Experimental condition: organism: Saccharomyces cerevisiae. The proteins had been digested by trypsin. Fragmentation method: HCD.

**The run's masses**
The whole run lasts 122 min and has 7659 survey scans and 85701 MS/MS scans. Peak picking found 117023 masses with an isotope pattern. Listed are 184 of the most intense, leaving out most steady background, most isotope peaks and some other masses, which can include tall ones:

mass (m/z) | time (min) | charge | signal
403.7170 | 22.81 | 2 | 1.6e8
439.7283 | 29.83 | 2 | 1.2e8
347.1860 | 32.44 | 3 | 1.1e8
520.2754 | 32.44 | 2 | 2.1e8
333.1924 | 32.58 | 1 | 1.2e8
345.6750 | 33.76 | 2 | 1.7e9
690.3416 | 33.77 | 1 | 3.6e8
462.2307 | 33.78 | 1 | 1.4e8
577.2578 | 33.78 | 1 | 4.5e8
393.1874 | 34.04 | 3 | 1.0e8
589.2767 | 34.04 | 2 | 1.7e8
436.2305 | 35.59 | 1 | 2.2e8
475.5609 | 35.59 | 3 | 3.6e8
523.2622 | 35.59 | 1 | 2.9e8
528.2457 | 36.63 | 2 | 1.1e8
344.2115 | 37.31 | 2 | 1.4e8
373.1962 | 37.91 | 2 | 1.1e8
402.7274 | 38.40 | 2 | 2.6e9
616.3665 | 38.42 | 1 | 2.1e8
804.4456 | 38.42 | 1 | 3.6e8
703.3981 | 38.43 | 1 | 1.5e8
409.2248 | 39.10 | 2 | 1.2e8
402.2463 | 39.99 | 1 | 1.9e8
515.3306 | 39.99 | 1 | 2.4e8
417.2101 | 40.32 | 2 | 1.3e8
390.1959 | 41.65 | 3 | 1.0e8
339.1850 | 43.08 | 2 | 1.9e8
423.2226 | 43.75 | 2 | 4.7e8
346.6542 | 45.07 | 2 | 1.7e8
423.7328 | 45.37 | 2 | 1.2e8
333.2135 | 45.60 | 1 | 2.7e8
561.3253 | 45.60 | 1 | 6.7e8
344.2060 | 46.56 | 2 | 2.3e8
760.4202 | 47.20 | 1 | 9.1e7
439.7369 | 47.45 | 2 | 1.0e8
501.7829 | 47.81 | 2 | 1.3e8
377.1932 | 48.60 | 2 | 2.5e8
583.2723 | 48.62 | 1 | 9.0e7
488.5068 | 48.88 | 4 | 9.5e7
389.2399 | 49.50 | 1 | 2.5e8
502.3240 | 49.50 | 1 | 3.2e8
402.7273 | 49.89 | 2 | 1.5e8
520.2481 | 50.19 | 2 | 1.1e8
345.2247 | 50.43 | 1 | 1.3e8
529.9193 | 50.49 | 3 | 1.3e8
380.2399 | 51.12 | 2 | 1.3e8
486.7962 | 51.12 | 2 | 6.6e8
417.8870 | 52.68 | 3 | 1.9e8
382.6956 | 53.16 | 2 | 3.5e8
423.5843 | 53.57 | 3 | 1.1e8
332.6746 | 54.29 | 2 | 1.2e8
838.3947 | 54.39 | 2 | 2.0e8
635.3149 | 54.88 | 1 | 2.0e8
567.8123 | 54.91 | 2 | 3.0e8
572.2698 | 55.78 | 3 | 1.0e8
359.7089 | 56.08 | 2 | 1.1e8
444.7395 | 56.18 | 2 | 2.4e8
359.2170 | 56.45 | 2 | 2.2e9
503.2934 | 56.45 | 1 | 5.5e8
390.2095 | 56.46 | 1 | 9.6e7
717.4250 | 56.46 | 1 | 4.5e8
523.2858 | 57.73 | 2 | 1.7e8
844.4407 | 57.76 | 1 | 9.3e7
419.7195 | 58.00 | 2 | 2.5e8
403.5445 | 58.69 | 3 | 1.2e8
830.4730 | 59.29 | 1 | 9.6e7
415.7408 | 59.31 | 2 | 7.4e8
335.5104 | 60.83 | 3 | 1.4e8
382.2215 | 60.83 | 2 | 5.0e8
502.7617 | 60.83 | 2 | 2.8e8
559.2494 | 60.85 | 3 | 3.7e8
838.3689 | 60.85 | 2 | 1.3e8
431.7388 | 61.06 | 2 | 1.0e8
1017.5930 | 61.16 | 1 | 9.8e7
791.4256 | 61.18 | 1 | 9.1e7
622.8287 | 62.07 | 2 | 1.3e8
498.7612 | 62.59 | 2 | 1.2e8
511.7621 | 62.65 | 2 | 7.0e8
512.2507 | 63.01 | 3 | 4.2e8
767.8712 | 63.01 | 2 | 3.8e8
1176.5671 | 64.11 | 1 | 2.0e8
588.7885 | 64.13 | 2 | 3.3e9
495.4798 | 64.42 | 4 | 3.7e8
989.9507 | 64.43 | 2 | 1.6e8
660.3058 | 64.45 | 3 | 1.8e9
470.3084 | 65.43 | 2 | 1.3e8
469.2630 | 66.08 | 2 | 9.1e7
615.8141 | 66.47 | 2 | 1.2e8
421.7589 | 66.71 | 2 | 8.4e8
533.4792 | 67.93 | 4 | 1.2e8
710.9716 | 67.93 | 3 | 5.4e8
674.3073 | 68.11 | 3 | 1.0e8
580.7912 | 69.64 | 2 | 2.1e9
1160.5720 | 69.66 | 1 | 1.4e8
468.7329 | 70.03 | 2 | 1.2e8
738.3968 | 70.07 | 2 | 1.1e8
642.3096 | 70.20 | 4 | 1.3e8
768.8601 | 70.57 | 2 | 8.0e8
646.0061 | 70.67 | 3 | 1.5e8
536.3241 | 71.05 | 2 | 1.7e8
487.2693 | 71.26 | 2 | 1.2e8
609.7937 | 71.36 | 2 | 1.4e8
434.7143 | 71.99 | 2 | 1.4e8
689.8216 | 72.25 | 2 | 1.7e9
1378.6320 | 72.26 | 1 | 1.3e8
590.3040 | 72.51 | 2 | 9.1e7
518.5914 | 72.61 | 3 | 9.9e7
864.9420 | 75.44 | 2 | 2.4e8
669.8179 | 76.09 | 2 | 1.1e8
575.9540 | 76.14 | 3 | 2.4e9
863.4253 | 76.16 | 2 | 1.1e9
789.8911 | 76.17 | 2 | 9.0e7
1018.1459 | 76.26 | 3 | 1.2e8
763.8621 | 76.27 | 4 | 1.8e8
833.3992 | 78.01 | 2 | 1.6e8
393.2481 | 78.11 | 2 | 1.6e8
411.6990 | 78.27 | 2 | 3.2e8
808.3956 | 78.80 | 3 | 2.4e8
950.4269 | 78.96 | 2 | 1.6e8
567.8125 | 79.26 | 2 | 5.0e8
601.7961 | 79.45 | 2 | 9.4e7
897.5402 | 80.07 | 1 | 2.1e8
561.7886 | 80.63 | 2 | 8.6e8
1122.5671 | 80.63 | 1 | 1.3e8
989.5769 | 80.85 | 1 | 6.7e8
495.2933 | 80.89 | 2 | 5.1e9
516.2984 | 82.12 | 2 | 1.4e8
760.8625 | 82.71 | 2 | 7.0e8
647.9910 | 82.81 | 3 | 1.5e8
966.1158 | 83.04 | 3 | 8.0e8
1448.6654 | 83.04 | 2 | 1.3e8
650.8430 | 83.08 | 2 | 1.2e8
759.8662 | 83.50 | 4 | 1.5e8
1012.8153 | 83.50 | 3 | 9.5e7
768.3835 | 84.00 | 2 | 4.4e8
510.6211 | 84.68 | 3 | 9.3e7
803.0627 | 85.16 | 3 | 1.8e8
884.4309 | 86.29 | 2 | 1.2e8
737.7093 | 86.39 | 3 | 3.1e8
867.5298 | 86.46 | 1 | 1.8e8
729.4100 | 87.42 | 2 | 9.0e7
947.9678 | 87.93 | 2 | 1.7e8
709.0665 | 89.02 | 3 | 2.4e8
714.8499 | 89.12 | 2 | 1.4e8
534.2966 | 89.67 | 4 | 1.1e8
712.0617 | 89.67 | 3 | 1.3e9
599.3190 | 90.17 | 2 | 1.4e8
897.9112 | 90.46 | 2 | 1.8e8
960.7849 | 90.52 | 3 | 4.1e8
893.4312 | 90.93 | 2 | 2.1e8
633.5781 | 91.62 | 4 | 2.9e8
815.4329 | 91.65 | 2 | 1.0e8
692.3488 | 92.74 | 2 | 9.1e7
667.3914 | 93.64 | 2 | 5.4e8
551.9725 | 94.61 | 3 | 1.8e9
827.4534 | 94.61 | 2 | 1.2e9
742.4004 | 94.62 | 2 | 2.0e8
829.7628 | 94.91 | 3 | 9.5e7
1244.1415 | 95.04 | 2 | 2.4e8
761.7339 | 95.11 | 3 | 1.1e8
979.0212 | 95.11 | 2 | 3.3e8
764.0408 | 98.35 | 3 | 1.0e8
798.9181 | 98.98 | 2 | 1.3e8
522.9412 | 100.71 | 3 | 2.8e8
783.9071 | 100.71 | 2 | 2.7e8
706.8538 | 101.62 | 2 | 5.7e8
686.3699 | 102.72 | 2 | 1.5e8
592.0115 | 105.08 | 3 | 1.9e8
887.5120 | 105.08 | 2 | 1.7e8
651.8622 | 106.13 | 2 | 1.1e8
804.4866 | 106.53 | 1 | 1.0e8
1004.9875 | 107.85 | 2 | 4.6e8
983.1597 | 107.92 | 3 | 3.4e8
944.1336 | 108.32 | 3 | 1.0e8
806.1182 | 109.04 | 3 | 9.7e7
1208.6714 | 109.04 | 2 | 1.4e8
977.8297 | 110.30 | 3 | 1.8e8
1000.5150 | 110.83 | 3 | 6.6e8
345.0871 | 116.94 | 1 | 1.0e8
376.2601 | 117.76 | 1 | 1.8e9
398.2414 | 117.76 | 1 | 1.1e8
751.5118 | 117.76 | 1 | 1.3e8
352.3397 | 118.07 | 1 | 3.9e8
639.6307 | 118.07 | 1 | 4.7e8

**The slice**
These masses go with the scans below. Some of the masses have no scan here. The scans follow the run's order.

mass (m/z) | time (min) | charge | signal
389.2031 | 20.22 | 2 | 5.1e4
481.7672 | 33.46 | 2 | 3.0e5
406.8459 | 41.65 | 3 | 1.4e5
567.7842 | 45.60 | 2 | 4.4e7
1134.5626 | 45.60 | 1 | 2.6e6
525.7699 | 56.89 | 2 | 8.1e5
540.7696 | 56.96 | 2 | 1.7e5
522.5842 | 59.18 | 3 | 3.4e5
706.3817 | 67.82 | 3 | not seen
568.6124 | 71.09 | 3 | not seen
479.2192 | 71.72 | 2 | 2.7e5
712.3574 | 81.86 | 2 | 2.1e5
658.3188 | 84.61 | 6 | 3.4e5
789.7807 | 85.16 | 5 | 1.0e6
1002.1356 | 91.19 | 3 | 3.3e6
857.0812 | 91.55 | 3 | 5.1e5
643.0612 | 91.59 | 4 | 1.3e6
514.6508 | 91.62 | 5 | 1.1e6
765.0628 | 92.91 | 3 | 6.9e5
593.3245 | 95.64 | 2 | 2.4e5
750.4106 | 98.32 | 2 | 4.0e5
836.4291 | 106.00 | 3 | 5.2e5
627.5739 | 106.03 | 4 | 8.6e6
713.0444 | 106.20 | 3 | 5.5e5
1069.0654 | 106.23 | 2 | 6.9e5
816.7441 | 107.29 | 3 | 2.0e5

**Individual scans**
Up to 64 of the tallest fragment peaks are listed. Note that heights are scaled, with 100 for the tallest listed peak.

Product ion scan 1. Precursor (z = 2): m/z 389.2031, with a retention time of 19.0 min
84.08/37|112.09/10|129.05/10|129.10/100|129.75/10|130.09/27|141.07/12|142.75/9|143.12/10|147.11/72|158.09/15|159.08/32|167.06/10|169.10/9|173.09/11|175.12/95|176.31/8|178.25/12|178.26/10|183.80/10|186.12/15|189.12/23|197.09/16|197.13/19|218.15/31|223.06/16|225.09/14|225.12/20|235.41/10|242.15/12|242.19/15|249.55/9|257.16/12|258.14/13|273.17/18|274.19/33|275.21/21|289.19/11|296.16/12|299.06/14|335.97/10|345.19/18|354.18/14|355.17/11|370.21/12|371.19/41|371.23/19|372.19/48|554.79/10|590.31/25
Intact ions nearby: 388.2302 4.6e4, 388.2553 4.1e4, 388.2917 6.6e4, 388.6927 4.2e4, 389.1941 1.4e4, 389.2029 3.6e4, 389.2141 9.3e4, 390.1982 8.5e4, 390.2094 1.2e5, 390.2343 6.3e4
Best match: none found

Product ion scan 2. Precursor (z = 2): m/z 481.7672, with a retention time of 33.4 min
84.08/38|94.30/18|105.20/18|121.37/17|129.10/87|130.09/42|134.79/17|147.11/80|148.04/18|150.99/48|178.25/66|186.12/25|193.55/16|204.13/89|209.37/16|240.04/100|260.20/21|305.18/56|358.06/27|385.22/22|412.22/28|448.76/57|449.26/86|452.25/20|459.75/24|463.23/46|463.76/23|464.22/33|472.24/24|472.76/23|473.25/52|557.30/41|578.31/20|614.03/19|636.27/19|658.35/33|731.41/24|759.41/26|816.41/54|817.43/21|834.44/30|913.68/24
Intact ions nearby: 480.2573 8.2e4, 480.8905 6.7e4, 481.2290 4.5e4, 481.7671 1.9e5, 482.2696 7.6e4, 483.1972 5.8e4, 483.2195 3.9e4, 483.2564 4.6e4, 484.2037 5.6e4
Best match: RIDTATTGK - secure
Matched peaks:
84.08/38 imm(K-NH3)|94.30/18 none|105.20/18 none|121.37/17 none|129.10/87 y1-H2O|130.09/42 y1-NH3|134.79/17 none|147.11/80 y1|148.04/18 none|150.99/48 none|178.25/66 none|186.12/25 y2-H2O|193.55/16 none|204.13/89 y2|209.37/16 none|240.04/100 none|260.20/21 none|305.18/56 y3|358.06/27 none|385.22/22 b3|412.22/28 none|448.76/57 none|449.26/86 none|452.25/20 none|459.75/24 none|463.23/46 none|463.76/23 none|464.22/33 none|472.24/24 none|472.76/23 precursor-H2O^2|473.25/52 precursor-NH3^2|557.30/41 b5|578.31/20 y6|614.03/19 none|636.27/19 none|658.35/33 b6|731.41/24 a7|759.41/26 b7|816.41/54 b8|817.43/21 none|834.44/30 none|913.68/24 none

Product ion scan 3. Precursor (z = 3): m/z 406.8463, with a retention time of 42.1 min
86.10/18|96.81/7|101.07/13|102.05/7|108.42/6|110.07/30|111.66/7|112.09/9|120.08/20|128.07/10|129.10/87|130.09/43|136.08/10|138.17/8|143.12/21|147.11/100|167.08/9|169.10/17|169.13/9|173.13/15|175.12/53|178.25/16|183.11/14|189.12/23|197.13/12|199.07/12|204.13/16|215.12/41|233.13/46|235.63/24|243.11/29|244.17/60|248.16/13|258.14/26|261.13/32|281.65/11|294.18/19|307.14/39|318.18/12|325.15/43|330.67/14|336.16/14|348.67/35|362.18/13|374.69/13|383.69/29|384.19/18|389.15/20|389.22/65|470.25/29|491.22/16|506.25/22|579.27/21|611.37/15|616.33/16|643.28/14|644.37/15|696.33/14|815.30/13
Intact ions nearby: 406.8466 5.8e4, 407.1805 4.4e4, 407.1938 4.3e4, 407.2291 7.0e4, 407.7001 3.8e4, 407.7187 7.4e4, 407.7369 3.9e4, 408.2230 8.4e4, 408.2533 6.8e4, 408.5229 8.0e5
Best match: M(ox)IM(ox)DPEHGTR - probable
Matched peaks:
86.10/18 imm(L/I)|96.81/7 none|101.07/13 none|102.05/7 imm(E)|108.42/6 none|110.07/30 imm(H)|111.66/7 none|112.09/9 imm(R-NH3)|120.08/20 none|128.07/10 none|129.10/87 none|130.09/43 none|136.08/10 none|138.17/8 none|143.12/21 none|147.11/100 none|167.08/9 none|169.10/17 none|169.13/9 none|173.13/15 none|175.12/53 y1|178.25/16 none|183.11/14 none|189.12/23 none|197.13/12 b2-CH4SO|199.07/12 none|204.13/16 none|215.12/41 none|233.13/46 a2|235.63/24 y4^2|243.11/29 b2-H2O|244.17/60 none|248.16/13 none|258.14/26 none|261.13/32 b2|281.65/11 none|294.18/19 none|307.14/39 none|318.18/12 none|325.15/43 none|330.67/14 none|336.16/14 none|348.67/35 y6^2|362.18/13 none|374.69/13 none|383.69/29 none|384.19/18 none|389.15/20 none|389.22/65 none|470.25/29 y4|491.22/16 none|506.25/22 none|579.27/21 none|611.37/15 none|616.33/16 none|643.28/14 none|644.37/15 none|696.33/14 y6|815.30/13 none

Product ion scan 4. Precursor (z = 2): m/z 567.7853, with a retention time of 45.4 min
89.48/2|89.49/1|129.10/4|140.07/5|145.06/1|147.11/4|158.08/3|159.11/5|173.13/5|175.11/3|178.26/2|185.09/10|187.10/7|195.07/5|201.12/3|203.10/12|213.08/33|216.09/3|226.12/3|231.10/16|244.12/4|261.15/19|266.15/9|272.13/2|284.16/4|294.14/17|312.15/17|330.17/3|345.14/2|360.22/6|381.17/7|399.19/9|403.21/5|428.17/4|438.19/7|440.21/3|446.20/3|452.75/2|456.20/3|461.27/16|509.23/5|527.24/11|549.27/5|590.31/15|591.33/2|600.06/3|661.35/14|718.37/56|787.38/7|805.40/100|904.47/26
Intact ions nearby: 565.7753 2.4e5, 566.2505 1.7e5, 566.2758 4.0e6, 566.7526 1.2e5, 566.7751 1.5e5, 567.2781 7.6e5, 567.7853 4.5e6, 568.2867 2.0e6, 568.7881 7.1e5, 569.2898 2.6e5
Best match: ETVSGAETVNK - secure
Matched peaks:
89.48/2 none|89.49/1 none|129.10/4 y1-H2O|140.07/5 none|145.06/1 none|147.11/4 y1|158.08/3 none|159.11/5 none|173.13/5 none|175.11/3 none|178.26/2 none|185.09/10 none|187.10/7 none|195.07/5 none|201.12/3 int. TV|203.10/12 a2|213.08/33 b2-H2O|216.09/3 none|226.12/3 none|231.10/16 b2|244.12/4 y2-NH3|261.15/19 y2|266.15/9 none|272.13/2 none|284.16/4 none|294.14/17 none|312.15/17 b3-H2O|330.17/3 b3|345.14/2 int. SGAE|360.22/6 y3|381.17/7 none|399.19/9 b4-H2O|403.21/5 y8^2|428.17/4 none|438.19/7 none|440.21/3 none|446.20/3 none|452.75/2 y9^2|456.20/3 b5-H2O|461.27/16 y4|509.23/5 none|527.24/11 b6-H2O|549.27/5 none|590.31/15 y5|591.33/2 none|600.06/3 none|661.35/14 y6|718.37/56 y7|787.38/7 y8-H2O|805.40/100 y8|904.47/26 y9

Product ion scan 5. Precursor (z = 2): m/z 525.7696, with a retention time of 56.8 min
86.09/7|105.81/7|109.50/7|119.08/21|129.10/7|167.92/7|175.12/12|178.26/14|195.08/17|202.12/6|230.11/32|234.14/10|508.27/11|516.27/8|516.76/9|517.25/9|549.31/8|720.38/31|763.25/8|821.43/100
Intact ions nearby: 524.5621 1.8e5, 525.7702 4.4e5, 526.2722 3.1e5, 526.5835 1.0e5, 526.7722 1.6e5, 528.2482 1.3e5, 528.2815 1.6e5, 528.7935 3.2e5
Best match: TQTGNFQVR - secure
Matched peaks:
86.09/7 none|105.81/7 none|109.50/7 none|119.08/21 none|129.10/7 none|167.92/7 none|175.12/12 y1|178.26/14 none|195.08/17 none|202.12/6 a2|230.11/32 b2|234.14/10 none|508.27/11 none|516.27/8 none|516.76/9 precursor-H2O^2|517.25/9 precursor-NH3^2|549.31/8 y4|720.38/31 y6|763.25/8 none|821.43/100 y7

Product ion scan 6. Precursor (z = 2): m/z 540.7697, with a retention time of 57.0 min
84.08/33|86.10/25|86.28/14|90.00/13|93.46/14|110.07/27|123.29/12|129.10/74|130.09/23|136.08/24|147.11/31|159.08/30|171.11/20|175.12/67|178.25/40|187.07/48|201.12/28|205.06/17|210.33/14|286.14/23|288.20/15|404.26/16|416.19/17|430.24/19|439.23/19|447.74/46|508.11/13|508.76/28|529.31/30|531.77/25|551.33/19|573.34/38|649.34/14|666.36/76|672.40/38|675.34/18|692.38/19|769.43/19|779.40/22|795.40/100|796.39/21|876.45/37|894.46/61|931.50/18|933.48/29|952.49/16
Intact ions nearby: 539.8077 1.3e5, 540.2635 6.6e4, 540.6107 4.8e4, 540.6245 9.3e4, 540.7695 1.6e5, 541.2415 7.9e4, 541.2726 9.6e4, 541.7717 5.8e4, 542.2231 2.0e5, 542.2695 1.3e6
Best match: GEVEDFTKR - secure
Matched peaks:
84.08/33 imm(K-NH3)|86.10/25 none|86.28/14 none|90.00/13 none|93.46/14 none|110.07/27 none|123.29/12 none|129.10/74 none|130.09/23 none|136.08/24 none|147.11/31 none|159.08/30 a2|171.11/20 none|175.12/67 y1|178.25/40 none|187.07/48 b2|201.12/28 none|205.06/17 none|210.33/14 none|286.14/23 b3|288.20/15 none|404.26/16 y3|416.19/17 none|430.24/19 none|439.23/19 none|447.74/46 y7^2|508.11/13 none|508.76/28 none|529.31/30 none|531.77/25 none|551.33/19 y4|573.34/38 none|649.34/14 none|666.36/76 y5|672.40/38 none|675.34/18 none|692.38/19 none|769.43/19 none|779.40/22 none|795.40/100 y6|796.39/21 none|876.45/37 y7-H2O|894.46/61 y7|931.50/18 none|933.48/29 none|952.49/16 none

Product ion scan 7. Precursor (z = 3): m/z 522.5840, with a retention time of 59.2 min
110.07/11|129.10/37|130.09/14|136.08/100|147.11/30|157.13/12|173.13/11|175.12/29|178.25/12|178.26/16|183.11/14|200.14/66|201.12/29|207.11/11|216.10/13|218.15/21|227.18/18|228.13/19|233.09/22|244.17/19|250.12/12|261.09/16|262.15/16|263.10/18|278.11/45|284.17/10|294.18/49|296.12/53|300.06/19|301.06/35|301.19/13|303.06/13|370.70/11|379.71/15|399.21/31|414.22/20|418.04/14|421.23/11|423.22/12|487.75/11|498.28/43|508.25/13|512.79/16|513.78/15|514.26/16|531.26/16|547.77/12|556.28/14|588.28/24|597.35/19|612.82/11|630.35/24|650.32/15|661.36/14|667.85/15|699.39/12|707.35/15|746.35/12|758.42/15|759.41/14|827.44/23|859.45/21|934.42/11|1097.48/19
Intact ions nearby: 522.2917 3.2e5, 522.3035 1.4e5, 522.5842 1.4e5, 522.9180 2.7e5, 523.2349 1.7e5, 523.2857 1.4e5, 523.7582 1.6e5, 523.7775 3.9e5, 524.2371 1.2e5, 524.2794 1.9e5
Best match: YNINSM(ox)ETVVHSR - secure
Matched peaks:
110.07/11 imm(H)|129.10/37 none|130.09/14 none|136.08/100 imm(Y)|147.11/30 none|157.13/12 none|173.13/11 none|175.12/29 y1|178.25/12 none|178.26/16 none|183.11/14 none|200.14/66 none|201.12/29 none|207.11/11 none|216.10/13 none|218.15/21 none|227.18/18 none|228.13/19 none|233.09/22 none|244.17/19 none|250.12/12 a2|261.09/16 b2-NH3|262.15/16 y2|263.10/18 none|278.11/45 b2|284.17/10 none|294.18/49 none|296.12/53 none|300.06/19 none|301.06/35 none|301.19/13 none|303.06/13 none|370.70/11 none|379.71/15 none|399.21/31 y3|414.22/20 y7^2|418.04/14 none|421.23/11 none|423.22/12 none|487.75/11 y8^2|498.28/43 y4|508.25/13 none|512.79/16 none|513.78/15 none|514.26/16 none|531.26/16 y9^2|547.77/12 none|556.28/14 y10-CH4SO^2|588.28/24 y10^2|597.35/19 y5|612.82/11 none|630.35/24 none|650.32/15 none|661.36/14 none|667.85/15 none|699.39/12 none|707.35/15 none|746.35/12 none|758.42/15 none|759.41/14 none|827.44/23 y7|859.45/21 none|934.42/11 none|1097.48/19 none

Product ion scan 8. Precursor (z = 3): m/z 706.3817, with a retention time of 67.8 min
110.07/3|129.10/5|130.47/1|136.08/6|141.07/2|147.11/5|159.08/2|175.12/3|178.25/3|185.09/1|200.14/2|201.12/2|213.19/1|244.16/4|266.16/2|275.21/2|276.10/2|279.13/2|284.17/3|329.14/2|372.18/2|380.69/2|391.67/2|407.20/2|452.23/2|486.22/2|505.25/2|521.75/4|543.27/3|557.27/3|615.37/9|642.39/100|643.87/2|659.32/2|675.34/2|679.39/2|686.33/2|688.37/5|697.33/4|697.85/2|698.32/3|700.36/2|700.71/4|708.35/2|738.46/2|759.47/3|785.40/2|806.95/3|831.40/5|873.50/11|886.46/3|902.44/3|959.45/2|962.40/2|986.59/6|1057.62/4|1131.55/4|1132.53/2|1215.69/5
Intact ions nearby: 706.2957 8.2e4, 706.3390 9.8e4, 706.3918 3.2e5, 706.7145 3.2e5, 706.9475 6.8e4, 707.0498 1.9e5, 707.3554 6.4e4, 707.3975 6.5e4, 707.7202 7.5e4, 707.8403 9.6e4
Best match: KTM(ox)QPGTAAGTAINEEILKK - secure
Matched peaks:
110.07/3 none|129.10/5 y1-H2O|130.47/1 none|136.08/6 none|141.07/2 none|147.11/5 y1|159.08/2 none|175.12/3 none|178.25/3 none|185.09/1 none|200.14/2 none|201.12/2 none|213.19/1 none|244.16/4 none|266.16/2 none|275.21/2 y2|276.10/2 none|279.13/2 none|284.17/3 none|329.14/2 none|372.18/2 none|380.69/2 b7^2|391.67/2 none|407.20/2 b8-H2O^2|452.23/2 none|486.22/2 int. INEE|505.25/2 b4|521.75/4 b11-H2O^2|543.27/3 none|557.27/3 b12-H2O^2|615.37/9 none|642.39/100 none|643.87/2 y12^2|659.32/2 b6|675.34/2 none|679.39/2 y13^2|686.33/2 none|688.37/5 none|697.33/4 none|697.85/2 none|698.32/3 none|700.36/2 none|700.71/4 precursor-NH3^3|708.35/2 none|738.46/2 none|759.47/3 y6|785.40/2 none|806.95/3 y16^2|831.40/5 b8|873.50/11 y7|886.46/3 none|902.44/3 b9|959.45/2 b10|962.40/2 none|986.59/6 y8|1057.62/4 y9|1131.55/4 b12|1132.53/2 none|1215.69/5 y11

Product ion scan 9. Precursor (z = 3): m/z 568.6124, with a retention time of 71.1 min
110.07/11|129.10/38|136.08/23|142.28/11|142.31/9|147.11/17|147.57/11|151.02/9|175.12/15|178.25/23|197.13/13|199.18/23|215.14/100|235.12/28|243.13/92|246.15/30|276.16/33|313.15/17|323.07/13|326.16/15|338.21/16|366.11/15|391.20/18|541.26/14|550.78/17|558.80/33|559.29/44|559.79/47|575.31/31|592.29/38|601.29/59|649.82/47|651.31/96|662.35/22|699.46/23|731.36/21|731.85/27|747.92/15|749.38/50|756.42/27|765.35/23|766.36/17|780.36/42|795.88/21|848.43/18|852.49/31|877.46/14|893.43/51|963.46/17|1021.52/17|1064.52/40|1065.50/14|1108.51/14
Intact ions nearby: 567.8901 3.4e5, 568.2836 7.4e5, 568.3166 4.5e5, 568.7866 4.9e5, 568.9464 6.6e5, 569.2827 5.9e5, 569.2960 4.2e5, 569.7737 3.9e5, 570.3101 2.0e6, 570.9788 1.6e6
Best match: LEYPHTDVSSSLEAR - secure
Matched peaks:
110.07/11 imm(H)|129.10/38 none|136.08/23 imm(Y)|142.28/11 none|142.31/9 none|147.11/17 none|147.57/11 none|151.02/9 none|175.12/15 y1|178.25/23 none|197.13/13 none|199.18/23 none|215.14/100 a2|235.12/28 int. PH|243.13/92 b2|246.15/30 y2|276.16/33 none|313.15/17 none|323.07/13 none|326.16/15 none|338.21/16 none|366.11/15 none|391.20/18 none|541.26/14 none|550.78/17 none|558.80/33 none|559.29/44 none|559.79/47 none|575.31/31 y5|592.29/38 y11-H2O^2|601.29/59 y11^2|649.82/47 y12^2|651.31/96 none|662.35/22 y6|699.46/23 none|731.36/21 y13^2|731.85/27 none|747.92/15 none|749.38/50 y7|756.42/27 none|765.35/23 b14^2|766.36/17 none|780.36/42 none|795.88/21 y14^2|848.43/18 none|852.49/31 none|877.46/14 none|893.43/51 none|963.46/17 y9|1021.52/17 none|1064.52/40 y10|1065.50/14 none|1108.51/14 none

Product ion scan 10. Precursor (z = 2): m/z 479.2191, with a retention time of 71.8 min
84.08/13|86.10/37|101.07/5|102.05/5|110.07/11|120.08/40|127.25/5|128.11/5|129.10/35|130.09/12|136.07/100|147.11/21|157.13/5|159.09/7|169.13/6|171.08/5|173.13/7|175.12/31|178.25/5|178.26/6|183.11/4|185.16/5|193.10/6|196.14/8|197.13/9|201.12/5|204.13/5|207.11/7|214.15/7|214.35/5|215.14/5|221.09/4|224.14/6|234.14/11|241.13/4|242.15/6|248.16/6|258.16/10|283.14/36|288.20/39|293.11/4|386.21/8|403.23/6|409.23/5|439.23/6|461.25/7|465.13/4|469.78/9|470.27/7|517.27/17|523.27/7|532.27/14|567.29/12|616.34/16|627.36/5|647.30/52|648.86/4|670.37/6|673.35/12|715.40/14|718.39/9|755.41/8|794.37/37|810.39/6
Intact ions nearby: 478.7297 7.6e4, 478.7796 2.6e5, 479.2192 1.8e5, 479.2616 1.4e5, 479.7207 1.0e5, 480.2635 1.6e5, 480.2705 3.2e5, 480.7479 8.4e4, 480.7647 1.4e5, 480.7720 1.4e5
Best match: YFDEDLR - secure
Matched peaks:
84.08/13 none|86.10/37 imm(L/I)|101.07/5 none|102.05/5 imm(E)|110.07/11 none|120.08/40 imm(F)|127.25/5 none|128.11/5 none|129.10/35 none|130.09/12 none|136.07/100 imm(Y)|147.11/21 none|157.13/5 none|159.09/7 none|169.13/6 none|171.08/5 none|173.13/7 none|175.12/31 y1|178.25/5 none|178.26/6 none|183.11/4 none|185.16/5 none|193.10/6 none|196.14/8 none|197.13/9 none|201.12/5 none|204.13/5 none|207.11/7 none|214.15/7 none|214.35/5 none|215.14/5 none|221.09/4 none|224.14/6 none|234.14/11 none|241.13/4 none|242.15/6 none|248.16/6 none|258.16/10 none|283.14/36 a2|288.20/39 y2|293.11/4 none|386.21/8 none|403.23/6 y3|409.23/5 none|439.23/6 none|461.25/7 none|465.13/4 none|469.78/9 none|470.27/7 none|517.27/17 none|523.27/7 none|532.27/14 y4|567.29/12 none|616.34/16 none|627.36/5 none|647.30/52 y5|648.86/4 none|670.37/6 none|673.35/12 none|715.40/14 none|718.39/9 none|755.41/8 none|794.37/37 y6|810.39/6 none

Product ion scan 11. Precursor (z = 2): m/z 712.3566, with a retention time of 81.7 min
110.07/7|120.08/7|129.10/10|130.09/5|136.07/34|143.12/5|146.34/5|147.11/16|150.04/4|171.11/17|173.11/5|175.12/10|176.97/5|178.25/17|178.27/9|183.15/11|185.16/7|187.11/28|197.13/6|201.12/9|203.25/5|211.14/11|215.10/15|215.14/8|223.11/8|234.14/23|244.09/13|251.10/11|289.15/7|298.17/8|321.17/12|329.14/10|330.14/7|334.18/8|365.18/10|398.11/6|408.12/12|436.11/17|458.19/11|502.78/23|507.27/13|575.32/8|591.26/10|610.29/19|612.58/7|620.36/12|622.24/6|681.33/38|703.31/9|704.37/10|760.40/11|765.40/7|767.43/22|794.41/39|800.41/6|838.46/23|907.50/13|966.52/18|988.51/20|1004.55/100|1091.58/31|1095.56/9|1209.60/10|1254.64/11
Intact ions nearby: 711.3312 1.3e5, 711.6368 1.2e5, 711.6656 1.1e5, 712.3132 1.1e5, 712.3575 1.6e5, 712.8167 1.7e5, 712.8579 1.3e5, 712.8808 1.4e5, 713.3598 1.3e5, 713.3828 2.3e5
Best match: DVNEQAFLSVSSK - secure
Matched peaks:
110.07/7 none|120.08/7 imm(F)|129.10/10 y1-H2O|130.09/5 y1-NH3|136.07/34 none|143.12/5 none|146.34/5 none|147.11/16 y1|150.04/4 none|171.11/17 none|173.11/5 none|175.12/10 none|176.97/5 none|178.25/17 none|178.27/9 none|183.15/11 none|185.16/7 none|187.11/28 a2|197.13/6 none|201.12/9 none|203.25/5 none|211.14/11 none|215.10/15 b2|215.14/8 none|223.11/8 none|234.14/23 y2|244.09/13 none|251.10/11 none|289.15/7 none|298.17/8 none|321.17/12 y3|329.14/10 b3|330.14/7 none|334.18/8 none|365.18/10 none|398.11/6 none|408.12/12 none|436.11/17 none|458.19/11 b4|502.78/23 none|507.27/13 y5|575.32/8 none|591.26/10 none|610.29/19 none|612.58/7 none|620.36/12 y6|622.24/6 none|681.33/38 none|703.31/9 none|704.37/10 none|760.40/11 none|765.40/7 none|767.43/22 y7|794.41/39 none|800.41/6 none|838.46/23 y8|907.50/13 none|966.52/18 y9|988.51/20 none|1004.55/100 none|1091.58/31 none|1095.56/9 y10|1209.60/10 y11|1254.64/11 none
Apparently also in the isolation window: VAYSPIIATYGNR, 2+, precursor 712.88. Ions: b2 171.11, y1 175.12, b3 334.18, y5 610.29, y6 681.33, y7 794.41, y8 907.50, y9 1004.55, y10 1091.58, y11 1254.64

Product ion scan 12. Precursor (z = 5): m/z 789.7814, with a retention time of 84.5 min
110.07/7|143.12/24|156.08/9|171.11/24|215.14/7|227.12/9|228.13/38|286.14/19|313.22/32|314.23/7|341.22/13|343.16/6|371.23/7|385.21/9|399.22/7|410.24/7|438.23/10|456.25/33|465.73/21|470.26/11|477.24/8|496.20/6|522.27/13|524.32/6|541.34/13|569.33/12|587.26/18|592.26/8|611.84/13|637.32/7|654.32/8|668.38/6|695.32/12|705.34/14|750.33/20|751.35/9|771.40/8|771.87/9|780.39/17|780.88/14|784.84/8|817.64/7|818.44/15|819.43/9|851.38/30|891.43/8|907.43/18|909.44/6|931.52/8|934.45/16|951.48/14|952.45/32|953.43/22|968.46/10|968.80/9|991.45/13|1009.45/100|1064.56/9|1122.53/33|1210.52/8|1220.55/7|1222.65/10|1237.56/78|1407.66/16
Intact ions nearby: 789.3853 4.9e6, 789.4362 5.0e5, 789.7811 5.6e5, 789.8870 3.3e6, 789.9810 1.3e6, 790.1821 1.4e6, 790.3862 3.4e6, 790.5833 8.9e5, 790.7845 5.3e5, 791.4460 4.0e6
Best match: HDLHLGQELTESTVNHTNHSDDELPGHLLLDSGASR - probable
Matched peaks:
110.07/7 imm(H)|143.12/24 none|156.08/9 none|171.11/24 none|215.14/7 none|227.12/9 none|228.13/38 none|286.14/19 none|313.22/32 none|314.23/7 none|341.22/13 none|343.16/6 none|371.23/7 none|385.21/9 none|399.22/7 none|410.24/7 none|438.23/10 none|456.25/33 none|465.73/21 b8^2|470.26/11 none|477.24/8 y5|496.20/6 none|522.27/13 b9^2|524.32/6 none|541.34/13 none|569.33/12 none|587.26/18 none|592.26/8 y6|611.84/13 y12^2|637.32/7 b11^2|654.32/8 none|668.38/6 y13^2|695.32/12 none|705.34/14 y7|750.33/20 none|751.35/9 none|771.40/8 none|771.87/9 b14-H2O^2|780.39/17 none|780.88/14 b14^2|784.84/8 none|817.64/7 none|818.44/15 y8|819.43/9 none|851.38/30 none|891.43/8 y17^2|907.43/18 none|909.44/6 none|931.52/8 y9|934.45/16 y26^3|951.48/14 none|952.45/32 none|953.43/22 none|968.46/10 none|968.80/9 none|991.45/13 none|1009.45/100 none|1064.56/9 none|1122.53/33 none|1210.52/8 none|1220.55/7 none|1222.65/10 y12|1237.56/78 none|1407.66/16 none

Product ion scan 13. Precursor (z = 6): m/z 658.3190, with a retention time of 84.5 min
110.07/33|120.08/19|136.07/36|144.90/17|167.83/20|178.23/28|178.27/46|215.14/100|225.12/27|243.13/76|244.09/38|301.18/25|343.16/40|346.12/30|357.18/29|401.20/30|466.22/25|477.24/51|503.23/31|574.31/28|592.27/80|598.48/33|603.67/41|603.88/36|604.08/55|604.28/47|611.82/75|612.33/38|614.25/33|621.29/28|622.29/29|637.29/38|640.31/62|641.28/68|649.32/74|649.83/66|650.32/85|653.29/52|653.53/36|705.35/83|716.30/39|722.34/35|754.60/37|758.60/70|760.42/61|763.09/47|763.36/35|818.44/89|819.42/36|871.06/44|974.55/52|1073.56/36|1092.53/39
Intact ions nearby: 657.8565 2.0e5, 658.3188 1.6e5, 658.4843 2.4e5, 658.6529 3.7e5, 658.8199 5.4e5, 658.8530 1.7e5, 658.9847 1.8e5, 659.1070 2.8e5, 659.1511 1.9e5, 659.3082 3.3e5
The same neutral mass as scan 12, in a different charge state and at about the same time. The peaks in common include that scan's y5, y6, y7 and y8.
Best match: HDLHLGQELTESTVNHTNHSDDELPGHLLLDSGASR - probable
Matched peaks:
110.07/33 imm(H)|120.08/19 none|136.07/36 none|144.90/17 none|167.83/20 none|178.23/28 none|178.27/46 none|215.14/100 none|225.12/27 b6^3|243.13/76 none|244.09/38 none|301.18/25 none|343.16/40 none|346.12/30 none|357.18/29 none|401.20/30 b7^2|466.22/25 none|477.24/51 y5|503.23/31 b4|574.31/28 none|592.27/80 y6|598.48/33 none|603.67/41 none|603.88/36 none|604.08/55 none|604.28/47 none|611.82/75 y12^2|612.33/38 none|614.25/33 none|621.29/28 none|622.29/29 none|637.29/38 none|640.31/62 y18^3|641.28/68 none|649.32/74 none|649.83/66 none|650.32/85 none|653.29/52 none|653.53/36 none|705.35/83 y7|716.30/39 none|722.34/35 b13-H2O^2|754.60/37 none|758.60/70 none|760.42/61 none|763.09/47 none|763.36/35 none|818.44/89 y8|819.42/36 none|871.06/44 none|974.55/52 none|1073.56/36 none|1092.53/39 none

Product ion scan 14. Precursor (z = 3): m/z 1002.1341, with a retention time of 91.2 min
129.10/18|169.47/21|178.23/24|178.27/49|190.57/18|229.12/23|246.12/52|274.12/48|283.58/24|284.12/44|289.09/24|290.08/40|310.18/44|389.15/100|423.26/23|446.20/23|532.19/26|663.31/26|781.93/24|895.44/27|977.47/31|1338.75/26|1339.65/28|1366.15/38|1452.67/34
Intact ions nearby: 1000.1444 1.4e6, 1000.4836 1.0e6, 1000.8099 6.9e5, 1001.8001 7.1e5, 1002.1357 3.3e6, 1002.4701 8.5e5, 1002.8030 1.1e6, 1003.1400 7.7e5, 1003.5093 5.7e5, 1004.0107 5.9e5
Best match: VC[+71.0371]DIEYEQLC[+71.0371]NVDSKDIN[+0.9840]EDILYK - favoured
Matched peaks:
129.10/18 y1-H2O|169.47/21 none|178.23/24 none|178.27/49 none|190.57/18 none|229.12/23 none|246.12/52 a2|274.12/48 b2|283.58/24 none|284.12/44 none|289.09/24 none|290.08/40 int. C[+71.0371]D|310.18/44 y2|389.15/100 b3|423.26/23 y3|446.20/23 none|532.19/26 none|663.31/26 none|781.93/24 none|895.44/27 y7|977.47/31 y16^2|1338.75/26 none|1339.65/28 none|1366.15/38 y22^2|1452.67/34 none

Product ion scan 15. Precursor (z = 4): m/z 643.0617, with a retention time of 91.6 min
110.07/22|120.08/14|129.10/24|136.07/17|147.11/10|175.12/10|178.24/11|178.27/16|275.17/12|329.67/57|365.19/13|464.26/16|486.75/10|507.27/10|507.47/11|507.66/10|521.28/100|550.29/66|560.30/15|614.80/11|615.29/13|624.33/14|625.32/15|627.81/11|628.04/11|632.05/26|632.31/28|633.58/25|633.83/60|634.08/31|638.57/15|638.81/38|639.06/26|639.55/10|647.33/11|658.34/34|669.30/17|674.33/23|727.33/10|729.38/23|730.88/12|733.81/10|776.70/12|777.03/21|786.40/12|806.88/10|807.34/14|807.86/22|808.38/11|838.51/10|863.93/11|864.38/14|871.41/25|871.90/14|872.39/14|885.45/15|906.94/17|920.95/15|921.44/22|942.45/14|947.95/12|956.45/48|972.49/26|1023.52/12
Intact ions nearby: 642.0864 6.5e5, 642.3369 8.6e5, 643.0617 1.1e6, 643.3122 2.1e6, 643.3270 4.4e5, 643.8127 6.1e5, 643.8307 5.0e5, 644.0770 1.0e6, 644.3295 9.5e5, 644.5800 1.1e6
Best match: LKDNHATYQLDLFSGVAHGFAAR with a calcium ion in place of two protons (+37.947 Da) (unlocalised) - probable
Matched peaks:
110.07/22 imm(H)|120.08/14 imm(F)|129.10/24 none|136.07/17 imm(Y)|147.11/10 none|175.12/10 y1|178.24/11 none|178.27/16 none|275.17/12 none|329.67/57 y6^2|365.19/13 y7^2|464.26/16 y4|486.75/10 y10^2|507.27/10 none|507.47/11 none|507.66/10 none|521.28/100 y5|550.29/66 none|560.30/15 y11^2|614.80/11 none|615.29/13 none|624.33/14 none|625.32/15 none|627.81/11 none|628.04/11 none|632.05/26 none|632.31/28 none|633.58/25 none|633.83/60 none|634.08/31 none|638.57/15 precursor-H2O^4|638.81/38 precursor-NH3^4|639.06/26 precursor-NH3^4 iso1|639.55/10 none|647.33/11 none|658.34/34 y6|669.30/17 b11^2|674.33/23 y13^2|727.33/10 none|729.38/23 y7|730.88/12 y14^2|733.81/10 none|776.70/12 y21^3|777.03/21 y21^3 iso1|786.40/12 y15-NH3^2|806.88/10 none|807.34/14 none|807.86/22 none|808.38/11 none|838.51/10 none|863.93/11 none|864.38/14 none|871.41/25 b15^2|871.90/14 none|872.39/14 none|885.45/15 none|906.94/17 none|920.95/15 b16^2|921.44/22 b16^2 iso1|942.45/14 none|947.95/12 b17-NH3^2|956.45/48 b17^2|972.49/26 y10|1023.52/12 none

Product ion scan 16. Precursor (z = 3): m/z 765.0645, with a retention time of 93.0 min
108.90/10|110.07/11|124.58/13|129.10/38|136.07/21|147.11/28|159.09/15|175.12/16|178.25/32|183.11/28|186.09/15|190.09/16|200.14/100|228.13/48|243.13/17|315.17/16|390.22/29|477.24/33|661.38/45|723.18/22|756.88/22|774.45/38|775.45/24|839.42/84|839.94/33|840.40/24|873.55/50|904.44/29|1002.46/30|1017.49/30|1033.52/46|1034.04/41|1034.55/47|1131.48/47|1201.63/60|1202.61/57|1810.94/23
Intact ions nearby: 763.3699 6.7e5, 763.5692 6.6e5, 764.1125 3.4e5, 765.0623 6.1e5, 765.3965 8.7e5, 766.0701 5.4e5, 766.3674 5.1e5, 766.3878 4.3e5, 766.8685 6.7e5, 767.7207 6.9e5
Best match: NLSTSIPLHEPSLTADNLGWK - probable
Matched peaks:
108.90/10 none|110.07/11 imm(H)|124.58/13 none|129.10/38 y1-H2O|136.07/21 none|147.11/28 y1|159.09/15 imm(W)|175.12/16 none|178.25/32 none|183.11/28 none|186.09/15 none|190.09/16 none|200.14/100 a2|228.13/48 b2|243.13/17 none|315.17/16 b3|390.22/29 y3|477.24/33 int. PLHE|661.38/45 none|723.18/22 none|756.88/22 none|774.45/38 none|775.45/24 none|839.42/84 y15^2|839.94/33 none|840.40/24 none|873.55/50 none|904.44/29 y8|1002.46/30 none|1017.49/30 none|1033.52/46 y19^2|1034.04/41 none|1034.55/47 none|1131.48/47 none|1201.63/60 y11|1202.61/57 none|1810.94/23 none

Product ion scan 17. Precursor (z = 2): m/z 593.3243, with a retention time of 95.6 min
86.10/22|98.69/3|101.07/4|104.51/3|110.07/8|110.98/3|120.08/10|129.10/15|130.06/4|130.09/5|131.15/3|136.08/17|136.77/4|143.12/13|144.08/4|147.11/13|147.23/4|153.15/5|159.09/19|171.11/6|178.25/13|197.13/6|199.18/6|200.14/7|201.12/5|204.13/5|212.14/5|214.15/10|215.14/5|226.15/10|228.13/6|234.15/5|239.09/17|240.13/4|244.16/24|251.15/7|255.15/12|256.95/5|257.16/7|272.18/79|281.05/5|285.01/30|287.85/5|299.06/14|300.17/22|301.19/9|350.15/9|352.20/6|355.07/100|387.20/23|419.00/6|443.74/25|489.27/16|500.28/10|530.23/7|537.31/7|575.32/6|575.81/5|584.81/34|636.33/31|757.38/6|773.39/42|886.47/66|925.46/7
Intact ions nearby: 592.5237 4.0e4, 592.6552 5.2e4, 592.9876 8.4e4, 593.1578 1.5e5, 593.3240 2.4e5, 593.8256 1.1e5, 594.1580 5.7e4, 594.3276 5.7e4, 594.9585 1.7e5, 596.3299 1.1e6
Best match: WILHFGTSPK - secure
Matched peaks:
86.10/22 imm(L/I)|98.69/3 none|101.07/4 none|104.51/3 none|110.07/8 imm(H)|110.98/3 none|120.08/10 imm(F)|129.10/15 y1-H2O|130.06/4 none|130.09/5 y1-NH3|131.15/3 none|136.08/17 none|136.77/4 none|143.12/13 none|144.08/4 none|147.11/13 y1|147.23/4 none|153.15/5 none|159.09/19 imm(W)|171.11/6 none|178.25/13 none|197.13/6 none|199.18/6 none|200.14/7 none|201.12/5 none|204.13/5 none|212.14/5 none|214.15/10 none|215.14/5 none|226.15/10 y2-H2O|228.13/6 none|234.15/5 none|239.09/17 none|240.13/4 none|244.16/24 y2|251.15/7 int. LH|255.15/12 none|256.95/5 none|257.16/7 none|272.18/79 a2|281.05/5 none|285.01/30 none|287.85/5 none|299.06/14 none|300.17/22 b2|301.19/9 none|350.15/9 none|352.20/6 none|355.07/100 none|387.20/23 y7^2|419.00/6 none|443.74/25 y8^2|489.27/16 y5|500.28/10 y9^2|530.23/7 none|537.31/7 none|575.32/6 none|575.81/5 none|584.81/34 precursor-NH3^2|636.33/31 y6|757.38/6 none|773.39/42 y7|886.47/66 y8|925.46/7 none

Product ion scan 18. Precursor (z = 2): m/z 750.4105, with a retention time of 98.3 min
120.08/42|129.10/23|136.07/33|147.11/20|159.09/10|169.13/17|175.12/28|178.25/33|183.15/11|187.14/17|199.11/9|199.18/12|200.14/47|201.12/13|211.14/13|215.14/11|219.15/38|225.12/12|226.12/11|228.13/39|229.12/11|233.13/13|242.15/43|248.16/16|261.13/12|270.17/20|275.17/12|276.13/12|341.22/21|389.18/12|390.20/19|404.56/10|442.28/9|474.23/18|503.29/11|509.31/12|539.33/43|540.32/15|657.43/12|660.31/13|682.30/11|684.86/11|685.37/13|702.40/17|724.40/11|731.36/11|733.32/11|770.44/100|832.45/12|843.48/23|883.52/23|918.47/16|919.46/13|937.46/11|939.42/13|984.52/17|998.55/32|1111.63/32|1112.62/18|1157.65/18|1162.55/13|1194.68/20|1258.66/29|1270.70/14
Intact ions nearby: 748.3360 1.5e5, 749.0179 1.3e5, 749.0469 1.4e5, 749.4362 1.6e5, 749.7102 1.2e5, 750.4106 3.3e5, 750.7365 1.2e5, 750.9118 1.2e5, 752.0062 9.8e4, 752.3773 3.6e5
Best match: IQM(ox)LDLPGIIDGAK - secure
Matched peaks:
120.08/42 none|129.10/23 y1-H2O|136.07/33 none|147.11/20 y1|159.09/10 none|169.13/17 none|175.12/28 none|178.25/33 none|183.15/11 none|187.14/17 none|199.11/9 none|199.18/12 none|200.14/47 y2-H2O|201.12/13 y2-NH3|211.14/13 none|215.14/11 none|219.15/38 none|225.12/12 b2-NH3|226.12/11 none|228.13/39 none|229.12/11 none|233.13/13 none|242.15/43 b2|248.16/16 none|261.13/12 none|270.17/20 none|275.17/12 y3|276.13/12 none|341.22/21 none|389.18/12 b3|390.20/19 y4|404.56/10 none|442.28/9 none|474.23/18 none|503.29/11 y5|509.31/12 none|539.33/43 none|540.32/15 none|657.43/12 none|660.31/13 none|682.30/11 none|684.86/11 y13-H2O^2|685.37/13 y13-NH3^2|702.40/17 none|724.40/11 none|731.36/11 none|733.32/11 none|770.44/100 y8|832.45/12 none|843.48/23 none|883.52/23 y9|918.47/16 none|919.46/13 none|937.46/11 none|939.42/13 none|984.52/17 none|998.55/32 y10|1111.63/32 y11|1112.62/18 none|1157.65/18 none|1162.55/13 none|1194.68/20 y12-CH4SO|1258.66/29 y12|1270.70/14 none

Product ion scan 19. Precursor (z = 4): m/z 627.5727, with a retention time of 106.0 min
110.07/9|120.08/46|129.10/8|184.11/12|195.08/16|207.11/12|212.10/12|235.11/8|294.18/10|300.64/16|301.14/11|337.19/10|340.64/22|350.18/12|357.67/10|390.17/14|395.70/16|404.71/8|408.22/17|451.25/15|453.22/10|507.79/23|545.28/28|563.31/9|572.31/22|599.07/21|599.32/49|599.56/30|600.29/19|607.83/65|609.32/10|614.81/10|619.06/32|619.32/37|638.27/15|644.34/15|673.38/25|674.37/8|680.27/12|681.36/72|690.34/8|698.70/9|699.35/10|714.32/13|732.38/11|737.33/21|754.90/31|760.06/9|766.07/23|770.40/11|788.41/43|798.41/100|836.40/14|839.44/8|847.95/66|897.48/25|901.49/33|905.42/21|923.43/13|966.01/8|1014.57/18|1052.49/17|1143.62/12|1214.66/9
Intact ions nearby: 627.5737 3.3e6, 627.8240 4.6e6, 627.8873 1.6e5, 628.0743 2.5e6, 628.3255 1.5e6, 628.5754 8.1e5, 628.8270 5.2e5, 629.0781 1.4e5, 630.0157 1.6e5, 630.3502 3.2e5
Best match: NPTTYHVVSFFAELLDKHNFK - secure
Matched peaks:
110.07/9 imm(H)|120.08/46 imm(F)|129.10/8 y1-H2O|184.11/12 a2|195.08/16 b2-NH3|207.11/12 int. SF-CO|212.10/12 b2|235.11/8 int. SF|294.18/10 y2|300.64/16 none|301.14/11 none|337.19/10 y5^2|340.64/22 none|350.18/12 none|357.67/10 b6^2|390.17/14 none|395.70/16 none|404.71/8 none|408.22/17 y3|451.25/15 y7^2|453.22/10 int. SFFA|507.79/23 y8^2|545.28/28 y4|563.31/9 y9-H2O^2|572.31/22 y9^2|599.07/21 y20^4|599.32/49 y10-NH3^2|599.56/30 none|600.29/19 none|607.83/65 y10^2|609.32/10 none|614.81/10 none|619.06/32 none|619.32/37 none|638.27/15 none|644.34/15 y16^3|673.38/25 y5|674.37/8 none|680.27/12 none|681.36/72 y11^2|690.34/8 none|698.70/9 y17^3|699.35/10 none|714.32/13 b6|732.38/11 y18^3|737.33/21 none|754.90/31 y12^2|760.06/9 none|766.07/23 y19^3|770.40/11 y6-H2O|788.41/43 y6|798.41/100 y13^2|836.40/14 none|839.44/8 y14-NH3^2|847.95/66 y14^2|897.48/25 y15^2|901.49/33 y7|905.42/21 none|923.43/13 none|966.01/8 y16^2|1014.57/18 y8|1052.49/17 none|1143.62/12 y9|1214.66/9 y10

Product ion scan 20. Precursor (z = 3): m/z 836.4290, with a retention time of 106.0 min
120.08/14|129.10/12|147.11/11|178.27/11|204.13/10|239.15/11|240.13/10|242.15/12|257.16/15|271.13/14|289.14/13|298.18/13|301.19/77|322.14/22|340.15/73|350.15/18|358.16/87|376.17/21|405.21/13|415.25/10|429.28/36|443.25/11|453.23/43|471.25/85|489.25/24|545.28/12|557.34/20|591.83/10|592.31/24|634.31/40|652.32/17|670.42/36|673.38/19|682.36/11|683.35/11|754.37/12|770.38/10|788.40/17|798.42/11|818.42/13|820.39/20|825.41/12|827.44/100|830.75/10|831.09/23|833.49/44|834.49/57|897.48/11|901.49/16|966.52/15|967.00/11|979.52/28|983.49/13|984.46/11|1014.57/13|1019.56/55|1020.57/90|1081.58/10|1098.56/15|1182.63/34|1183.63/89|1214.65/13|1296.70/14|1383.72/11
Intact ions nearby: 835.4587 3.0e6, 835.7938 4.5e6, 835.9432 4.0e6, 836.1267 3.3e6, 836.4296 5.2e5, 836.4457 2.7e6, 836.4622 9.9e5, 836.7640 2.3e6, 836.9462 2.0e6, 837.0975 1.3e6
Same neutral mass as scan 19, at another charge and at about the same time. Shared peaks include scan 19's y4, y5, y6, y7, y8, y10, y13^2 and y15^2.
Best match: NPTTYHVVSFFAELLDKHNFK - probable
Matched peaks:
120.08/14 imm(F)|129.10/12 y1-H2O|147.11/11 y1|178.27/11 none|204.13/10 none|239.15/11 none|240.13/10 none|242.15/12 none|257.16/15 none|271.13/14 none|289.14/13 none|298.18/13 none|301.19/77 none|322.14/22 none|340.15/73 none|350.15/18 none|358.16/87 none|376.17/21 none|405.21/13 none|415.25/10 none|429.28/36 none|443.25/11 none|453.23/43 none|471.25/85 none|489.25/24 none|545.28/12 y4|557.34/20 none|591.83/10 none|592.31/24 none|634.31/40 none|652.32/17 none|670.42/36 none|673.38/19 y5|682.36/11 none|683.35/11 none|754.37/12 none|770.38/10 y6-H2O|788.40/17 y6|798.42/11 y13^2|818.42/13 none|820.39/20 none|825.41/12 none|827.44/100 none|830.75/10 precursor-NH3^3|831.09/23 none|833.49/44 none|834.49/57 none|897.48/11 y15^2|901.49/16 y7|966.52/15 none|967.00/11 none|979.52/28 none|983.49/13 none|984.46/11 none|1014.57/13 y8|1019.56/55 none|1020.57/90 none|1081.58/10 none|1098.56/15 b19-H2O^2|1182.63/34 none|1183.63/89 none|1214.65/13 y10|1296.70/14 none|1383.72/11 none

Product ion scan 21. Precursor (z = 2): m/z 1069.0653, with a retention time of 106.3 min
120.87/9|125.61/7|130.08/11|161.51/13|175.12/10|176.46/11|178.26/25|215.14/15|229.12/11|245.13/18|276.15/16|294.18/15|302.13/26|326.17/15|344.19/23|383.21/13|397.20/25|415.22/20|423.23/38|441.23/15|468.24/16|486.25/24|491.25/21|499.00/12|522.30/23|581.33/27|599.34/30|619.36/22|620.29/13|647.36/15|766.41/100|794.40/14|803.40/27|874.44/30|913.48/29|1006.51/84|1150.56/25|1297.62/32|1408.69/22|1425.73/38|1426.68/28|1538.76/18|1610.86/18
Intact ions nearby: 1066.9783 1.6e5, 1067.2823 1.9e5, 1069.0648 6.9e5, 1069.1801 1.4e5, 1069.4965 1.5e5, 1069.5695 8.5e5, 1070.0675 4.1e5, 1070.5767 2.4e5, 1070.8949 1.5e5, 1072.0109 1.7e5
Best match: LTEALAIQFYLANQVADEK - secure
Matched peaks:
120.87/9 none|125.61/7 none|130.08/11 none|161.51/13 none|175.12/10 none|176.46/11 none|178.26/25 none|215.14/15 b2|229.12/11 none|245.13/18 none|276.15/16 y2|294.18/15 none|302.13/26 int. TEA|326.17/15 b3-H2O|344.19/23 none|383.21/13 none|397.20/25 b4-H2O|415.22/20 b4|423.23/38 none|441.23/15 none|468.24/16 none|486.25/24 none|491.25/21 none|499.00/12 none|522.30/23 none|581.33/27 b6-H2O|599.34/30 b6|619.36/22 none|620.29/13 none|647.36/15 none|766.41/100 none|794.40/14 none|803.40/27 y7|874.44/30 y8|913.48/29 none|1006.51/84 none|1150.56/25 y10|1297.62/32 y11|1408.69/22 y12-NH3|1425.73/38 y12|1426.68/28 none|1538.76/18 y13|1610.86/18 none

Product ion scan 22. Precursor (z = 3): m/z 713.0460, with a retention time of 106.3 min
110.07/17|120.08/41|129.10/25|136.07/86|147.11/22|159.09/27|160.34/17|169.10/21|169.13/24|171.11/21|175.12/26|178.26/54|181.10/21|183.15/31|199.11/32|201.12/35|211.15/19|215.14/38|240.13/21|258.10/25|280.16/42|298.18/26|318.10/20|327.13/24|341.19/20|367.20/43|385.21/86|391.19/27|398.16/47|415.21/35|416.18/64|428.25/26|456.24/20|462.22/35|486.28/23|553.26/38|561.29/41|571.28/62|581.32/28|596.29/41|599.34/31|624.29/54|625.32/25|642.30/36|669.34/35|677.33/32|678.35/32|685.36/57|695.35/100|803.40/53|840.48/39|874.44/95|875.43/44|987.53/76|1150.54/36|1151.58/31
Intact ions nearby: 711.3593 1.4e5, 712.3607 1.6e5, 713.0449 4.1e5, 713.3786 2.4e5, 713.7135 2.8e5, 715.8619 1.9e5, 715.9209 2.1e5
The same neutral mass as scan 21, at another charge and at about the same time. Shared peaks include that scan's b2, b6, y7 and y8.
Best match: LTEALAIQFYLANQVADEK - secure
Matched peaks:
110.07/17 none|120.08/41 imm(F)|129.10/25 y1-H2O|136.07/86 imm(Y)|147.11/22 y1|159.09/27 none|160.34/17 none|169.10/21 none|169.13/24 none|171.11/21 none|175.12/26 none|178.26/54 none|181.10/21 none|183.15/31 none|199.11/32 none|201.12/35 none|211.15/19 none|215.14/38 b2|240.13/21 none|258.10/25 none|280.16/42 none|298.18/26 none|318.10/20 none|327.13/24 none|341.19/20 none|367.20/43 none|385.21/86 int. EALA|391.19/27 y3|398.16/47 none|415.21/35 none|416.18/64 none|428.25/26 none|456.24/20 none|462.22/35 y4|486.28/23 none|553.26/38 none|561.29/41 y5|571.28/62 none|581.32/28 none|596.29/41 none|599.34/31 b6|624.29/54 none|625.32/25 none|642.30/36 none|669.34/35 none|677.33/32 none|678.35/32 none|685.36/57 none|695.35/100 none|803.40/53 y7|840.48/39 b8|874.44/95 y8|875.43/44 none|987.53/76 y9|1150.54/36 none|1151.58/31 none

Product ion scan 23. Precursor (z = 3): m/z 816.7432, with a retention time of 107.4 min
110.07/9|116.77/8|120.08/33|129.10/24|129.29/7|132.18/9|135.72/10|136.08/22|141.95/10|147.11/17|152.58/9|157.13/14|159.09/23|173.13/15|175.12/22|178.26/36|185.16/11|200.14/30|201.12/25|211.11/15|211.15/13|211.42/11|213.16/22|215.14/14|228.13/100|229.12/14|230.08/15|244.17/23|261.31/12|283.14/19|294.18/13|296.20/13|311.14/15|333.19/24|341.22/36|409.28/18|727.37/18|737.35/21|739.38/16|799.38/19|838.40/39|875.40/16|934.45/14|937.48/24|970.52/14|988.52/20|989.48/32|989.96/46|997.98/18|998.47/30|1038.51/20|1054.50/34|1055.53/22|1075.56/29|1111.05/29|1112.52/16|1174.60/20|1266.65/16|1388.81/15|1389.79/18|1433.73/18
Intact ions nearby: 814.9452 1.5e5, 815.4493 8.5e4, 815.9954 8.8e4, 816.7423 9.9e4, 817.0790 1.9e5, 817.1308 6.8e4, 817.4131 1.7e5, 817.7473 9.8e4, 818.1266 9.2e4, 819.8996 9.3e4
Best match: INLLQDNFSHDLTVTFQEWK - secure
Matched peaks:
110.07/9 imm(H)|116.77/8 none|120.08/33 imm(F)|129.10/24 y1-H2O|129.29/7 none|132.18/9 none|135.72/10 none|136.08/22 none|141.95/10 none|147.11/17 y1|152.58/9 none|157.13/14 none|159.09/23 imm(W)|173.13/15 none|175.12/22 none|178.26/36 none|185.16/11 none|200.14/30 a2|201.12/25 none|211.11/15 b2-NH3|211.15/13 none|211.42/11 none|213.16/22 none|215.14/14 none|228.13/100 b2|229.12/14 none|230.08/15 none|244.17/23 none|261.31/12 none|283.14/19 none|294.18/13 none|296.20/13 none|311.14/15 none|333.19/24 y2|341.22/36 b3|409.28/18 none|727.37/18 none|737.35/21 y5|739.38/16 none|799.38/19 none|838.40/39 y6|875.40/16 none|934.45/14 none|937.48/24 y7|970.52/14 none|988.52/20 none|989.48/32 none|989.96/46 none|997.98/18 y16^2|998.47/30 none|1038.51/20 y8|1054.50/34 y17^2|1055.53/22 none|1075.56/29 none|1111.05/29 y18^2|1112.52/16 none|1174.60/20 none|1266.65/16 y10|1388.81/15 none|1389.79/18 none|1433.73/18 none

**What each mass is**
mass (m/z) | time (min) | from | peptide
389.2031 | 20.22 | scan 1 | unlabelled
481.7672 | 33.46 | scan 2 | RIDTATTGK
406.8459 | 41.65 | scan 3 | M(ox)IM(ox)DPEHGTR
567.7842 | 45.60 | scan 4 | ETVSGAETVNK
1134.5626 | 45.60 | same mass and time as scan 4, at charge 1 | ETVSGAETVNK
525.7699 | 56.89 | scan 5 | TQTGNFQVR
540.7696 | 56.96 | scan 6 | GEVEDFTKR
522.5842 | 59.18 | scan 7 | YNINSM(ox)ETVVHSR
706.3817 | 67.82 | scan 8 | KTM(ox)QPGTAAGTAINEEILKK
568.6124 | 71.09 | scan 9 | LEYPHTDVSSSLEAR
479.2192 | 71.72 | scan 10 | YFDEDLR
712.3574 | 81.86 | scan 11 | DVNEQAFLSVSSK
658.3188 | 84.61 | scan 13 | HDLHLGQELTESTVNHTNHSDDELPGHLLLDSGASR
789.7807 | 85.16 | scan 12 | HDLHLGQELTESTVNHTNHSDDELPGHLLLDSGASR
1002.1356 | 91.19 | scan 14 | VC[+71.0371]DIEYEQLC[+71.0371]NVDSKDIN[+0.9840]EDILYK (uncertain)
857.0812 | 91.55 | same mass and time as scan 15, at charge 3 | LKDNHATYQLDLFSGVAHGFAAR with a calcium ion in place of two protons (+37.947 Da) (unlocalised)
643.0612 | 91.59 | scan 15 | LKDNHATYQLDLFSGVAHGFAAR plus a calcium ion in place of two protons (+37.947 Da), site not determined
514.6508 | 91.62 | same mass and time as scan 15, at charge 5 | LKDNHATYQLDLFSGVAHGFAAR plus a calcium ion in place of two protons (+37.947 Da), site not determined
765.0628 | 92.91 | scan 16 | NLSTSIPLHEPSLTADNLGWK
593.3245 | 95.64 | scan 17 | WILHFGTSPK
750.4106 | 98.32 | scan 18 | IQM(ox)LDLPGIIDGAK
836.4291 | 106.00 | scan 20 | NPTTYHVVSFFAELLDKHNFK
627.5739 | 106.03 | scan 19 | NPTTYHVVSFFAELLDKHNFK
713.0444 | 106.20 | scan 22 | LTEALAIQFYLANQVADEK
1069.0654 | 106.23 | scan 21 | LTEALAIQFYLANQVADEK
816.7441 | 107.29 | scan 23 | INLLQDNFSHDLTVTFQEWK